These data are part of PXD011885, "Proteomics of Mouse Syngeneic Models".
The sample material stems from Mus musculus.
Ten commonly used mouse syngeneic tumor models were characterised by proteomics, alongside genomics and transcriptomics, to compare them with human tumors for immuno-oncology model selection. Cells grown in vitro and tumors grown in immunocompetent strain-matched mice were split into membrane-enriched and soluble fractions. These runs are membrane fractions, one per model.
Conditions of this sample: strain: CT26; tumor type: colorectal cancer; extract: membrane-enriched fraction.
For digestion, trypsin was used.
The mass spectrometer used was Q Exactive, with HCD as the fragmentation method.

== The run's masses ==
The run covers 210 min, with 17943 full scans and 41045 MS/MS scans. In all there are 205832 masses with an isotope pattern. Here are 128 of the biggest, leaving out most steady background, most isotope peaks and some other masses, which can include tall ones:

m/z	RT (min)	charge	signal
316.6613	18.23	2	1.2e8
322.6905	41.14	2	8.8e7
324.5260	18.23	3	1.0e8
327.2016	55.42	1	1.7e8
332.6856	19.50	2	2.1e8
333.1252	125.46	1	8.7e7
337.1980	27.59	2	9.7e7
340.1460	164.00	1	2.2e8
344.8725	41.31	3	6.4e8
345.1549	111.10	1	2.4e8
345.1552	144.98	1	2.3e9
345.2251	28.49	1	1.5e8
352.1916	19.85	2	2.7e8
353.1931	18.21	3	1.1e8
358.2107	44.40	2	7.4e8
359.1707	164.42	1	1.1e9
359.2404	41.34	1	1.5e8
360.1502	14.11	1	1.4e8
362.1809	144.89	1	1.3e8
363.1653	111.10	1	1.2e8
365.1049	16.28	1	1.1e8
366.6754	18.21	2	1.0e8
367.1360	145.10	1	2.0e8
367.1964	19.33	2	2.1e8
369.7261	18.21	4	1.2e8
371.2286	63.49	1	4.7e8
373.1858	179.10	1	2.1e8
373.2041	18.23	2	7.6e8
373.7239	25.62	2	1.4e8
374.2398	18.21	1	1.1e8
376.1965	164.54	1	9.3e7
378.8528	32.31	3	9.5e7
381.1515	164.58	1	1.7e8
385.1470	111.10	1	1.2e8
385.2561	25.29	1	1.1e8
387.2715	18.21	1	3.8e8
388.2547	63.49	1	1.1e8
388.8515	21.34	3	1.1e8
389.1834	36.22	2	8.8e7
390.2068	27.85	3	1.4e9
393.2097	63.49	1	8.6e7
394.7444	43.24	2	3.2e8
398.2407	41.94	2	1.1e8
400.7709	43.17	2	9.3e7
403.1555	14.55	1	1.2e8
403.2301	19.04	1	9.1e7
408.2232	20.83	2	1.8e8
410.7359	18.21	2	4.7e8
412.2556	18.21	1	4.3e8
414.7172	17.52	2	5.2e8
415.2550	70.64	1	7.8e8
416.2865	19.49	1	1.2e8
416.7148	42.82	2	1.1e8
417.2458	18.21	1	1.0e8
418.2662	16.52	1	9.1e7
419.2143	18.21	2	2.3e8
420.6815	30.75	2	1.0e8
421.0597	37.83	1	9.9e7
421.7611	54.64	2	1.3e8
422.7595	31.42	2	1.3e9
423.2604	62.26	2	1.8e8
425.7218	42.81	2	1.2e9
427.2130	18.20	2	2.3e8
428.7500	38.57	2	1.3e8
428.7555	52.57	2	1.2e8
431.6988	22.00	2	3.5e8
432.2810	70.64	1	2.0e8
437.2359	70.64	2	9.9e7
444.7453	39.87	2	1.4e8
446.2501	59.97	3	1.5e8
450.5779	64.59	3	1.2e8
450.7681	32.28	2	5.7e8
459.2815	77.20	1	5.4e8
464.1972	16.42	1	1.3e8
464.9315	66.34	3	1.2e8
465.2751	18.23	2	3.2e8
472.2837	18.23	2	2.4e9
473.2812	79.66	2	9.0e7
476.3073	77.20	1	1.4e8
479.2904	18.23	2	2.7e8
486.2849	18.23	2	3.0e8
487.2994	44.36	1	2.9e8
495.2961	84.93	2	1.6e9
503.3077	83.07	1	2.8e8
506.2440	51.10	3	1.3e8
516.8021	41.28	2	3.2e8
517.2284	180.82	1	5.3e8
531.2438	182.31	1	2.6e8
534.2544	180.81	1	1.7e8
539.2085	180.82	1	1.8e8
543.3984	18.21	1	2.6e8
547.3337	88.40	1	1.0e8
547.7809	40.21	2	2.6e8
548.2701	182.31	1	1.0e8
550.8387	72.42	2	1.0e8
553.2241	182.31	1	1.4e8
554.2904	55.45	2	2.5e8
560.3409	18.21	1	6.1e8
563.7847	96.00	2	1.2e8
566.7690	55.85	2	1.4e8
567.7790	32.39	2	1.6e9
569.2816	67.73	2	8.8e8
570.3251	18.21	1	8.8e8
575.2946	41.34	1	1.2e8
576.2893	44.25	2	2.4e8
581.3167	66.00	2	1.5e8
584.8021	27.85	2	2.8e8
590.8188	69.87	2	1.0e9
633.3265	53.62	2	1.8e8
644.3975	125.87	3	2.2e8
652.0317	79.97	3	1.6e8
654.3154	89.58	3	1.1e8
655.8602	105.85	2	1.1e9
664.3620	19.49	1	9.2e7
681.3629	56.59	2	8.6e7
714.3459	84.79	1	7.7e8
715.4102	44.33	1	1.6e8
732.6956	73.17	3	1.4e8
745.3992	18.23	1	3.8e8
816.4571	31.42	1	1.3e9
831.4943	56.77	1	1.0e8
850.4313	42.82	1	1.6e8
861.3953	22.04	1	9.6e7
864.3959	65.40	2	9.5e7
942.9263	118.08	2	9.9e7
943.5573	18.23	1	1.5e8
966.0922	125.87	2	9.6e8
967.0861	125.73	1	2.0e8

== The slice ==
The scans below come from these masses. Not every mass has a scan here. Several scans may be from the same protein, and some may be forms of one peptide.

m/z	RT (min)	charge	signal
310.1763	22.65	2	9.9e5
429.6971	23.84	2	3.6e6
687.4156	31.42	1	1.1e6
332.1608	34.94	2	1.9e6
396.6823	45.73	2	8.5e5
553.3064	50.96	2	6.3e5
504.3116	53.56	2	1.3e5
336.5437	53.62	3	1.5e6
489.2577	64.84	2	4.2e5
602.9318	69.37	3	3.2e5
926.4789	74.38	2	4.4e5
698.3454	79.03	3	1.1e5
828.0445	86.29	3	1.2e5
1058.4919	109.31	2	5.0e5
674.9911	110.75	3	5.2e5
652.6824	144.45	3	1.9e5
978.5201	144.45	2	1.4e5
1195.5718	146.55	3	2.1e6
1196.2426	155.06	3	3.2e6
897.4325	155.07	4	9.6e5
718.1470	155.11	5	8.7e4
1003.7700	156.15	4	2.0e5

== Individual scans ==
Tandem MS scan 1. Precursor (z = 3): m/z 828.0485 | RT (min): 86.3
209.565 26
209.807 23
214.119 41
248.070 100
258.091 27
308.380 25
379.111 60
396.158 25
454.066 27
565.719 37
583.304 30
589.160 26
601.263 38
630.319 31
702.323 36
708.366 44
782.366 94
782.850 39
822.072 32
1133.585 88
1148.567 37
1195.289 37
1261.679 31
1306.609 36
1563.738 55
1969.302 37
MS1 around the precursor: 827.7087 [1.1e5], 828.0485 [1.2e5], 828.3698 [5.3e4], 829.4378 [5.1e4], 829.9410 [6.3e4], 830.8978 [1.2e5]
ID: SC[Carbamidomethyl]MIVNVNPC[Carbamidomethyl]ASTYDETLHAAK selected as M+1 (prob. 60%) / anything else (prob. 40%)
Marked peaks:
y10 1148.567
y12 1306.609
y14 1563.738
y14++ 782.366
b2 248.070
b3 379.111

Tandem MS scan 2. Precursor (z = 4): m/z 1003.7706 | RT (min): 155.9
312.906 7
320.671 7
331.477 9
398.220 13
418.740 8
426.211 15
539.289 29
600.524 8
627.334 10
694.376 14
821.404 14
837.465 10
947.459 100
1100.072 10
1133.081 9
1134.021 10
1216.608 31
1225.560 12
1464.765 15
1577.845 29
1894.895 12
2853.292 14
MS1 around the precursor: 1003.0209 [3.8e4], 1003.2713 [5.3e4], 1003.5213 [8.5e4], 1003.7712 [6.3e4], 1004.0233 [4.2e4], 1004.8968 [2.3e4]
ID: no peptide assigned

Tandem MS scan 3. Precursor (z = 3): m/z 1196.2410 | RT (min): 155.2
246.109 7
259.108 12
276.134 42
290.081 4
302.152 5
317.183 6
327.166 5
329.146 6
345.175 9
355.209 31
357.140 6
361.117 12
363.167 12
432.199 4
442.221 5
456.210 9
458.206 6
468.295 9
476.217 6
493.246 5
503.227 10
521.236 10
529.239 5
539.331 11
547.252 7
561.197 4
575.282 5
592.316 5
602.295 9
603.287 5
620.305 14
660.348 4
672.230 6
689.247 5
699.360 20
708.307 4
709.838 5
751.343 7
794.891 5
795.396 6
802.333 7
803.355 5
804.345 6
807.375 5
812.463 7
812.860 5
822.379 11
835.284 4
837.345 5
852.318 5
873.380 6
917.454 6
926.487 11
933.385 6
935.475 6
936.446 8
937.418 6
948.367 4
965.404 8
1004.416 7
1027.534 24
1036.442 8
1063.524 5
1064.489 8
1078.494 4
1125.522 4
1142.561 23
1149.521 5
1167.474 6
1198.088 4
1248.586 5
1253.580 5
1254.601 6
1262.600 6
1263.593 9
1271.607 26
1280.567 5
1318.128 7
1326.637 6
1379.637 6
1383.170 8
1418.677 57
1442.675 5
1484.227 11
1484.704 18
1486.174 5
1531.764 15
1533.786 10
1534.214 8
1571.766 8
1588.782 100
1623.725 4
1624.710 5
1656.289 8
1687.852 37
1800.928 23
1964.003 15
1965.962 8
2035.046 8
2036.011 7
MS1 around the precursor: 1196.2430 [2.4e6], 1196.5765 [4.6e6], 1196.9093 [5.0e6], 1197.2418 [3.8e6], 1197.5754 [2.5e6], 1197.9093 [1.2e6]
ID: FQSSAVMALQEAC[Carbamidomethyl]EAYLVGLFEDTNLC[Carbamidomethyl]AIHAK (prob. 99%)
Marked peaks:
y3 355.209
y4 468.295
y5 539.331
y6 699.360
y8 926.487
y9 1027.534
y10 1142.561
y11 1271.607
y12 1418.677
y12++ 709.838
y13 1531.764
y14 1588.782
y14++ 794.891
y15 1687.852
y16 1800.928
y17 1964.003
y18 2035.046
y21++ 1198.088
y22++ 1262.600
y23++ 1326.637
y24++ 1383.170
y26++ 1484.227
y30++ 1656.289
b2 276.134
b3 363.167
b5 521.236
b6 620.305
b7 751.343
b8 822.379
b9 935.475
b10 1063.524
b12 1263.593
b15 1623.725
y10-NH3 1125.522
y11-H2O 1253.580
y14-NH3 1571.766
y23-NH3++ 1318.128
b2-NH3 259.108
b5-H2O 503.227
b6-H2O 602.295
b6-NH3 603.287
b9-H2O 917.454
internal-SSA 246.109
internal-C[Carbamidomethyl]E 290.081
internal-AVM 302.152
internal-QEA 329.146
internal-SSAV 345.175
internal-EAC[Carbamidomethyl] 361.117
y14++ isotope 795.396

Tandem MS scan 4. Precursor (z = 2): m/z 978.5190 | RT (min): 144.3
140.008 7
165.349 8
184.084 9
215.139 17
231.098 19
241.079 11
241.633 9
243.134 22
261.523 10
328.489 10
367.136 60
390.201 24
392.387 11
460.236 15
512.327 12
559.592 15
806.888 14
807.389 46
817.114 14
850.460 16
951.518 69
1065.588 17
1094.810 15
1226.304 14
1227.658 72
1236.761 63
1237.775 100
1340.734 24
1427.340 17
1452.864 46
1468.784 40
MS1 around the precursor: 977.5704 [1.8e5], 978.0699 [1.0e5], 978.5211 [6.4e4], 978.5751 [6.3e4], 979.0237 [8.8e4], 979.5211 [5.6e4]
ID: TESGLQIYLTQFESLVK (prob. 90%)
Marked peaks:
y7 850.460
y8 951.518
y10 1227.658
y11 1340.734
y12 1468.784
b2 231.098

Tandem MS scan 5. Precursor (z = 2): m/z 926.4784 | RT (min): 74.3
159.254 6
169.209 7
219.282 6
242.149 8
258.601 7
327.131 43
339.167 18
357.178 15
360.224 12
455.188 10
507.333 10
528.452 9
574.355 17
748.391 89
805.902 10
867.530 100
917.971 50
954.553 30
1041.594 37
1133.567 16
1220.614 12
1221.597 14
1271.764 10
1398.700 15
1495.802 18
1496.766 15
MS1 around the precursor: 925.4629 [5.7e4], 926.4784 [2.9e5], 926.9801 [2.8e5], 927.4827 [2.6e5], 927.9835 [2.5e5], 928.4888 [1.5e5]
ID: QLDPGGDQSSPPVTLAAAK (prob. 90%)
Marked peaks:
y4 360.224
y6 574.355
y9 867.530
y10 954.553
y11 1041.594
y15 1398.700
y16++ 748.391
y17++ 805.902
b2 242.149
b3 357.178
b3-H2O 339.167
p-NH3++ 917.971
internal-DPGG 327.131
internal-PGGDQ 455.188

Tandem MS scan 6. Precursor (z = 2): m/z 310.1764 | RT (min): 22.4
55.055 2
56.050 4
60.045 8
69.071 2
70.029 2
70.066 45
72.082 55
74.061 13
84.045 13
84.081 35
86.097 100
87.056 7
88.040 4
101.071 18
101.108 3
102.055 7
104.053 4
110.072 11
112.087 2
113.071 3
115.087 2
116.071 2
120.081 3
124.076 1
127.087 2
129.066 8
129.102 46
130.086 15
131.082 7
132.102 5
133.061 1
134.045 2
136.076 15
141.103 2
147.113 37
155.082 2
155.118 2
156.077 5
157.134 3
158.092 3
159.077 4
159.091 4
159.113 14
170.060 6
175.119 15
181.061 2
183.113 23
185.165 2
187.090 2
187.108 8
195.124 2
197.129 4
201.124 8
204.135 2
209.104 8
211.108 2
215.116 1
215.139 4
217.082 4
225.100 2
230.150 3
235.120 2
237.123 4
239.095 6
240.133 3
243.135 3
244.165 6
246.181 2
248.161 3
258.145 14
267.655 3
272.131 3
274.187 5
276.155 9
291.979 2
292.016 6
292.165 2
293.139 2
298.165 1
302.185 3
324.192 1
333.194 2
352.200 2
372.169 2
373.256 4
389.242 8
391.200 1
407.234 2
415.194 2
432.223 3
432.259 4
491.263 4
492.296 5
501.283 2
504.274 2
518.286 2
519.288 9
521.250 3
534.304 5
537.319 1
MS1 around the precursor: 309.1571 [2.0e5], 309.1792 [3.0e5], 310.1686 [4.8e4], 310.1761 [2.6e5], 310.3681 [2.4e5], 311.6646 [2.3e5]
ID: not identified

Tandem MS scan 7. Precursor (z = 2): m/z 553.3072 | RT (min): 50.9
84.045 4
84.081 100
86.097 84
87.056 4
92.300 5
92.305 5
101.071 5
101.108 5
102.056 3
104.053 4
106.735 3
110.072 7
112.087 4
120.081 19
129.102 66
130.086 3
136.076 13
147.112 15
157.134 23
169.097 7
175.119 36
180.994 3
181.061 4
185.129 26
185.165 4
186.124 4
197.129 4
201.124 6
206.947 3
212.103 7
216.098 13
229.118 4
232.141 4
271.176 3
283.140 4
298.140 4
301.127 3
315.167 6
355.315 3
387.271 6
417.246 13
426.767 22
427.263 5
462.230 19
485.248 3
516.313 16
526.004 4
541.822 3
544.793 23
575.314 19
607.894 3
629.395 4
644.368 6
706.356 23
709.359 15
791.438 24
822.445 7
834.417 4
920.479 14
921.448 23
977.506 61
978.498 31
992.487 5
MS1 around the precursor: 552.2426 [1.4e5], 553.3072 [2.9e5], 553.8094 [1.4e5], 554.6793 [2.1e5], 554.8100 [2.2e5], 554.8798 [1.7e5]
ID: KGEFQEVLR (prob. 99%)
Marked peaks:
y1 175.119
y3 387.271
y4 516.313
y5 644.368
y6 791.438
y7 920.479
y8 977.506
b2 186.124
b3 315.167
b4 462.230
y2-NH3 271.176
b2-NH3 169.097
b3-NH3 298.140
a1 101.108
p-NH3++ 544.793
immonium E-H2O 84.045
immonium K-NH3 84.081
immonium L/I 86.097
immonium Q 101.071
immonium E 102.056
immonium R-NH3 112.087
immonium F 120.081

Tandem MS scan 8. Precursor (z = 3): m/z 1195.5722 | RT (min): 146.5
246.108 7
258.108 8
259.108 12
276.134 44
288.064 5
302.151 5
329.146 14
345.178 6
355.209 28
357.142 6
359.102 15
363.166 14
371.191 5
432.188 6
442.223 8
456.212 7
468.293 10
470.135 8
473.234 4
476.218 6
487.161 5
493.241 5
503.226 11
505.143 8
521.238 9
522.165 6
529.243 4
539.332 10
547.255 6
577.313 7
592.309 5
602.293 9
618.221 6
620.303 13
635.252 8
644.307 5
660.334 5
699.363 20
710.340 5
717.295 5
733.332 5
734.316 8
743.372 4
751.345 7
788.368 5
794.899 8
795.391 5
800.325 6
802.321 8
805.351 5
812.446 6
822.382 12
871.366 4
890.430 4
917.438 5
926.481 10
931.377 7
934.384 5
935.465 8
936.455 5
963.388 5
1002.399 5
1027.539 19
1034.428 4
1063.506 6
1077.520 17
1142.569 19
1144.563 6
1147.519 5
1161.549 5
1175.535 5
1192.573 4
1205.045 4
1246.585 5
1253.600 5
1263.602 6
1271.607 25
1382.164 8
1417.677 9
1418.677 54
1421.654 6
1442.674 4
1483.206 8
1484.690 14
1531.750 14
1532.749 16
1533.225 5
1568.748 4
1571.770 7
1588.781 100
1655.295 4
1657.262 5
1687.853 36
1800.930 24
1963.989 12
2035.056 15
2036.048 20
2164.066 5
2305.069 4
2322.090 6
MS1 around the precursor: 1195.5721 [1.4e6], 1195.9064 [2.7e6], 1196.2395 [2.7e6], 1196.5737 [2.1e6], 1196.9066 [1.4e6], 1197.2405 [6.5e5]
Against scan 3, this peptide measures about 2.01 Da lighter. The peaks in common include scan 3's y12, y13, y14, y14++, y15, y16, y17 and y18. Moved by the same mass, divided by the ion's charge: that scan's y26++ to 1483.206, y30++ to 1655.295.
ID: FQSSAVM[Oxidation]ALQE[Dehydrated]AC[Carbamidomethyl]EAYLVGLFEDTNLC[Carbamidomethyl]AIHAK (prob. 50%) / FQSSAVM[Oxidation]ALQEAC[Carbamidomethyl]E[Dehydrated]AYLVGLFEDTNLC[Carbamidomethyl]AIHAK (prob. 30%) / anything else (prob. 20%)
The doubt is over which residue is modified.
Marked peaks, assuming the first:
y3 355.209
y4 468.293
y5 539.332
y6 699.363
y7 812.446
y8 926.481
y9 1027.539
y10 1142.569
y11 1271.607
y12 1418.677
y13 1531.750
y14 1588.781
y14++ 794.899
y15 1687.853
y16 1800.930
y17 1963.989
y18 2035.056
y19 2164.066
y22++ 1253.600
y26++ 1483.206
y27++ 1532.749
y30++ 1655.295
b2 276.134
b3 363.166
b5 521.238
b6 620.303
y14-NH3 1571.770
b2-NH3 259.108
b4-H2O 432.188
b5-H2O 503.226
b6-H2O 602.293
a5 493.241
a6 592.309
internal-SSA 246.108
internal-SSAV 345.178
y18 isotope 2036.048

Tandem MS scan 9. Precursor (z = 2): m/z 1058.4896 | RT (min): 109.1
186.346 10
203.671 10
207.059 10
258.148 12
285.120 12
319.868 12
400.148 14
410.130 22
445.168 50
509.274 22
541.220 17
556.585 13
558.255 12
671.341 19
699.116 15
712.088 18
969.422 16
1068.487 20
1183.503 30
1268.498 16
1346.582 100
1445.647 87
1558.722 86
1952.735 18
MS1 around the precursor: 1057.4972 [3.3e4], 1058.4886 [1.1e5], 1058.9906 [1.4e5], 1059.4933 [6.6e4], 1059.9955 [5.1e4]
ID: DSNGAILVYDVTDEDSFQK (prob. 90%)
Marked peaks:
y4 509.274
y8 969.422
y9 1068.487
y10 1183.503
y11 1346.582
y12 1445.647
y13 1558.722
b5 445.168
b6 558.255
b7 671.341
y2-NH3 258.148
b6-NH3 541.220

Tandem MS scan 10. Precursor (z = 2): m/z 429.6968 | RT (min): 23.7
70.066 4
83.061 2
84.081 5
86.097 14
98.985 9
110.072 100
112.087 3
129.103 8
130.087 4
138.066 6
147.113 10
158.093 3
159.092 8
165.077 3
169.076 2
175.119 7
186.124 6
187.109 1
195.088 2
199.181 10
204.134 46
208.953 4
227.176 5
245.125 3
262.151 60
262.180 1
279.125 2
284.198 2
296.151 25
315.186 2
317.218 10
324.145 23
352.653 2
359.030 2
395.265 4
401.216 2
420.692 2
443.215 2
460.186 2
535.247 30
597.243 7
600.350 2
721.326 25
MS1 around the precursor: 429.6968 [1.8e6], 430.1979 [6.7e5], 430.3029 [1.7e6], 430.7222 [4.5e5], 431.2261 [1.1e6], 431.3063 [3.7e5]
ID: HWGTDSR (prob. 90%)
Marked peaks:
y1 175.119
y2 262.151
y5 535.247
y6 721.326
b2 324.145
b5 597.243
y1-NH3 158.093
y2-NH3 245.125
y6-NH3++ 352.653
a2 296.151
p-H2O++ 420.692
internal-WGTD 460.186
immonium H 110.072
immonium R-NH3 112.087
immonium W 159.092

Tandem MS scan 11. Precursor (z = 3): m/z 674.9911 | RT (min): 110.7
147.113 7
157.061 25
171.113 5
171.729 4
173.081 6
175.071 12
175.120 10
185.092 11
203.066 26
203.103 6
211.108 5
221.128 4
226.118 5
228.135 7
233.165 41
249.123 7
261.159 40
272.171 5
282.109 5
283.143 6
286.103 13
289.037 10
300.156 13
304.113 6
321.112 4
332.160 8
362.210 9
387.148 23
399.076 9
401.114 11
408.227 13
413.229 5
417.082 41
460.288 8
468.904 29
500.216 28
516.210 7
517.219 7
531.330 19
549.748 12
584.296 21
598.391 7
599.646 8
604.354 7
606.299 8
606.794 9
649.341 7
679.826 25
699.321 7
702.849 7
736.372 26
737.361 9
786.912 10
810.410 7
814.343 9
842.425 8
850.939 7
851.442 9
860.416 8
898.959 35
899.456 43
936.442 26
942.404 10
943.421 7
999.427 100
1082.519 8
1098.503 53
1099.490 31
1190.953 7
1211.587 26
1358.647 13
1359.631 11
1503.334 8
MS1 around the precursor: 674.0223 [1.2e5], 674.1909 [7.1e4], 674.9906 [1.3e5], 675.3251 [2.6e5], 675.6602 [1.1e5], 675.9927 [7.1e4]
ID: SDTTFLFLVGQDDHNWK (prob. 99%)
Marked peaks:
y1 147.113
y4 584.296
y5 699.321
y6 814.343
y7 942.404
y8 999.427
y8++ 500.216
y9 1098.503
y9++ 549.748
y10 1211.587
y10++ 606.299
y11 1358.647
y11++ 679.826
y12++ 736.372
y14++ 860.416
b2 203.066
b3 304.113
b3-H2O 286.103
b4-H2O 387.148
a2 175.071
internal-TFL 362.210
internal-FLF 408.227

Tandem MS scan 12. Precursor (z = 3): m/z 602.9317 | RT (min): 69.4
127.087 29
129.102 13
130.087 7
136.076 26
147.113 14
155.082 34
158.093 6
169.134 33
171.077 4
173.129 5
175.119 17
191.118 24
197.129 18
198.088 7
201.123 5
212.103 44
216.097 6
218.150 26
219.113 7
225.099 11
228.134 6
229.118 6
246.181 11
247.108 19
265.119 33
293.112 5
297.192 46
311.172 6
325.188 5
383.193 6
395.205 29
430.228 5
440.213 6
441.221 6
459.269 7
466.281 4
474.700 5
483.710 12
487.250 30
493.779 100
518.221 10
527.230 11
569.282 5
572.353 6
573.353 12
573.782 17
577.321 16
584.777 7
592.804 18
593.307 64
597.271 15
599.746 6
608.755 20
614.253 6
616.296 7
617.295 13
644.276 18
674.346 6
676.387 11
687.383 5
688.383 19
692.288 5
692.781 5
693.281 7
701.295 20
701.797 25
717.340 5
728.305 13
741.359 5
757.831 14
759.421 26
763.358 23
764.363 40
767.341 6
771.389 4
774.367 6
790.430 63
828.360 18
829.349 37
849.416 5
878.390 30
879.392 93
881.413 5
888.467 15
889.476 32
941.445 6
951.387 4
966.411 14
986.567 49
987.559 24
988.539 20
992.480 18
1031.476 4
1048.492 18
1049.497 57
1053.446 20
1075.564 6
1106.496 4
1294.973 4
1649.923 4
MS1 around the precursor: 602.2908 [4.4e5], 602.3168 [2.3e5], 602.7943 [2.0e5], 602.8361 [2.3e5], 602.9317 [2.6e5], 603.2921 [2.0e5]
ID: EYINAYSHTMSDYGR (prob. 99%)
Marked peaks:
y1 175.119
y3 395.205
y5 597.271
y6 728.305
y7 829.349
y8 966.411
y8++ 483.710
y9 1053.446
y9++ 527.230
y10++ 608.755
y11++ 644.276
y12++ 701.295
y13++ 757.831
b2 293.112
y1-NH3 158.093
y4-NH3++ 247.108
y8-H2O++ 474.700
y9-H2O++ 518.221
y10-H2O++ 599.746
y12-H2O++ 692.288
y12-NH3++ 692.781
a2 265.119
immonium Y 136.076
y12-NH3++ isotope 693.281
y12++ isotope 701.797

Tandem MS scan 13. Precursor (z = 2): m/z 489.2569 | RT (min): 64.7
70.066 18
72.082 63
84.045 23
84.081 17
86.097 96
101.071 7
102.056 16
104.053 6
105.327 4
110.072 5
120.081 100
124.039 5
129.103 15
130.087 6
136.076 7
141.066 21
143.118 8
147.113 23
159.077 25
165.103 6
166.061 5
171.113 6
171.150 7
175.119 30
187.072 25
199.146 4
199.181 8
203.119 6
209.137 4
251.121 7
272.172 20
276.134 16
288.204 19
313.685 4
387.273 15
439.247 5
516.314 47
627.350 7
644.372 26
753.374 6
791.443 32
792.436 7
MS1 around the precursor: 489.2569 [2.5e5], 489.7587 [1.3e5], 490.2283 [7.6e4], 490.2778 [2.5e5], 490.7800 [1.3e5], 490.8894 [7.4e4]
Against scan 7, this peptide measures about 128.10 Da lighter. Shared peaks include scan 7's y1, y3, y4, y5 and y6. Shifted by that mass: scan 7's b3 to 187.072 (b2 here).
ID: GEFQEVLR (prob. 99%)
Marked peaks:
y1 175.119
y2 288.204
y3 387.273
y4 516.314
y5 644.372
y6 791.443
b2 187.072
y5-NH3 627.350
y5-H2O++ 313.685
a2 159.077
internal-FQ 276.134
immonium V 72.082
immonium E-H2O 84.045
immonium L/I 86.097
immonium Q 101.071
immonium E 102.056
immonium F 120.081

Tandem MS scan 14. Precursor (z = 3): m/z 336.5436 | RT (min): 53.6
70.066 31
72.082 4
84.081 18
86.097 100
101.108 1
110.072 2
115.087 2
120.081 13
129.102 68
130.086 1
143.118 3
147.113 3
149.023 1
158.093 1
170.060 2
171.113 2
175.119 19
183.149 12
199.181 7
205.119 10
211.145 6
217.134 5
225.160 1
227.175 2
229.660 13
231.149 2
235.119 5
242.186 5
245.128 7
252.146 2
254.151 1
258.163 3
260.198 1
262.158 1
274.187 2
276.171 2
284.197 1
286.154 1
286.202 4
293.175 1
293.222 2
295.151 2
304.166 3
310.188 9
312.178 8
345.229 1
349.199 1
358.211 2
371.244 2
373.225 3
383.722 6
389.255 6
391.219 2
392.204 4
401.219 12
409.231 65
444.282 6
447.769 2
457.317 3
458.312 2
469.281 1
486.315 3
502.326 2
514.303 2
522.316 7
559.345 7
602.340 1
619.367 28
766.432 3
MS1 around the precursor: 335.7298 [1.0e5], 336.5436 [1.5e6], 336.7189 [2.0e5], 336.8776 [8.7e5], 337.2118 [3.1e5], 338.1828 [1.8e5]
ID: IKFPLPHR (prob. 99%)
Marked peaks:
y1 175.119
y2 312.178
y3 409.231
y3++ 205.119
y4 522.316
y5 619.367
y5++ 310.188
y6 766.432
y6++ 383.722
y7++ 447.769
b2 242.186
b3 389.255
y1-NH3 158.093
y2-NH3 295.151
y3-H2O 391.219
y3-NH3 392.204
y5-NH3 602.340
b2-NH3 225.160
b3-H2O 371.244
b4-NH3 469.281
internal-PL-CO 183.149
internal-PL 211.145
internal-FP-CO 217.134
internal-PH 235.119
internal-FP 245.128
internal-KF 276.171
internal-FPL 358.211
internal-KFP 373.225
immonium P 70.066
immonium K-NH3 84.081
immonium L/I 86.097
immonium K 101.108
immonium H 110.072
immonium F 120.081

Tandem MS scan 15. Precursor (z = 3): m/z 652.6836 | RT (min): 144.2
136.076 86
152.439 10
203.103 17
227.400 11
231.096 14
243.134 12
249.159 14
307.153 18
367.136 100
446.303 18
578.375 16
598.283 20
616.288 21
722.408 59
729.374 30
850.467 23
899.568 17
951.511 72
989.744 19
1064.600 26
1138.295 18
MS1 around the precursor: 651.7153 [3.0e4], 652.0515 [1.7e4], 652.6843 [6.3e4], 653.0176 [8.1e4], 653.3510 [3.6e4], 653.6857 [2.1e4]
The same neutral mass as scan 4, at another charge and at about the same time. Shared peaks include scan 4's b2, y7 and y8.
ID: TESGLQIYLTQFESLVK (prob. 99%)
Marked peaks:
y4 446.303
y6 722.408
y7 850.467
y8 951.511
y9 1064.600
b2 231.096
b6 616.288
b7 729.374
b6-H2O 598.283
a2 203.103
immonium Y 136.076

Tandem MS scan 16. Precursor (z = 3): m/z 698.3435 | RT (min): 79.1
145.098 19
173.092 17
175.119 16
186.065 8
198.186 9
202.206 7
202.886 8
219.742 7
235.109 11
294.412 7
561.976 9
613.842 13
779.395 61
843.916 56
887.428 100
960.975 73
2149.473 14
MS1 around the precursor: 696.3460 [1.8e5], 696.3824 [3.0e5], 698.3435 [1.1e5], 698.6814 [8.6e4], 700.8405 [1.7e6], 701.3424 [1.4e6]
ID: TAFSESEDDESRPAVALIR (prob. 90%)
Marked peaks:
y1 175.119
y11++ 613.842
y14++ 779.395
y15++ 843.916
y16++ 887.428
y17++ 960.975
b2 173.092
a2 145.098
internal-FS 235.109

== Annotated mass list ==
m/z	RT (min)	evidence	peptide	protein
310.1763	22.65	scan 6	unknown	-
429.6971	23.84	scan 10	HWGTDSR	Gnb2 (or a close relative)
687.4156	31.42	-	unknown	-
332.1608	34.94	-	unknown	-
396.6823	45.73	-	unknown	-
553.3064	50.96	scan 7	KGEFQEVLR	Tbl2
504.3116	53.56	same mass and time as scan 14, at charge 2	IKFPLPHR	Rpl18a
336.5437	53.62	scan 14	IKFPLPHR	Rpl18a
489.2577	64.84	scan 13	GEFQEVLR	Tbl2
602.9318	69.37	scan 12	EYINAYSHTMSDYGR	Stx18
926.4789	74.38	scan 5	QLDPGGDQSSPPVTLAAAK	Itga3
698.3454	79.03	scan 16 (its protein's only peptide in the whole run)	TAFSESEDDESRPAVALIR	Hectd1 (rests on one peptide)
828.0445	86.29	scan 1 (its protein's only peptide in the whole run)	SC[Carbamidomethyl]MIVNVNPC[Carbamidomethyl]ASTYDETLHAAK selected as M+1 (uncertain)	Kif20a, if the peptide is right (rests on one peptide)
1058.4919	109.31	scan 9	DSNGAILVYDVTDEDSFQK	Rab21
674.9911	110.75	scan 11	SDTTFLFLVGQDDHNWK	Acot2 (or a close relative)
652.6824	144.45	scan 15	TESGLQIYLTQFESLVK	Procr
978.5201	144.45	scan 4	TESGLQIYLTQFESLVK	Procr
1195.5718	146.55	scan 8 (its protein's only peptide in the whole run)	FQSSAVM[Oxidation]ALQE[Dehydrated]AC[Carbamidomethyl]EAYLVGLFEDTNLC[Carbamidomethyl]AIHAK (site uncertain)	H3c1 (rests on one peptide)
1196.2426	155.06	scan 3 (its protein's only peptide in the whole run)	FQSSAVMALQEAC[Carbamidomethyl]EAYLVGLFEDTNLC[Carbamidomethyl]AIHAK	H3c1 (rests on one peptide)
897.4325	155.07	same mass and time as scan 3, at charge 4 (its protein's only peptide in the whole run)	FQSSAVMALQEAC[Carbamidomethyl]EAYLVGLFEDTNLC[Carbamidomethyl]AIHAK	H3c1 (rests on one peptide)
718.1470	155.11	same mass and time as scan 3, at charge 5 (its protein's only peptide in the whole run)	FQSSAVMALQEAC[Carbamidomethyl]EAYLVGLFEDTNLC[Carbamidomethyl]AIHAK	H3c1 (rests on one peptide)
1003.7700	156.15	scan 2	unknown	-

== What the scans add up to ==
- Scans 7 and 13: 2 peptides of Transducin beta-like protein 2 (Tbl2, Q9R099). These scans cover residues 259-267 of its 442 residues.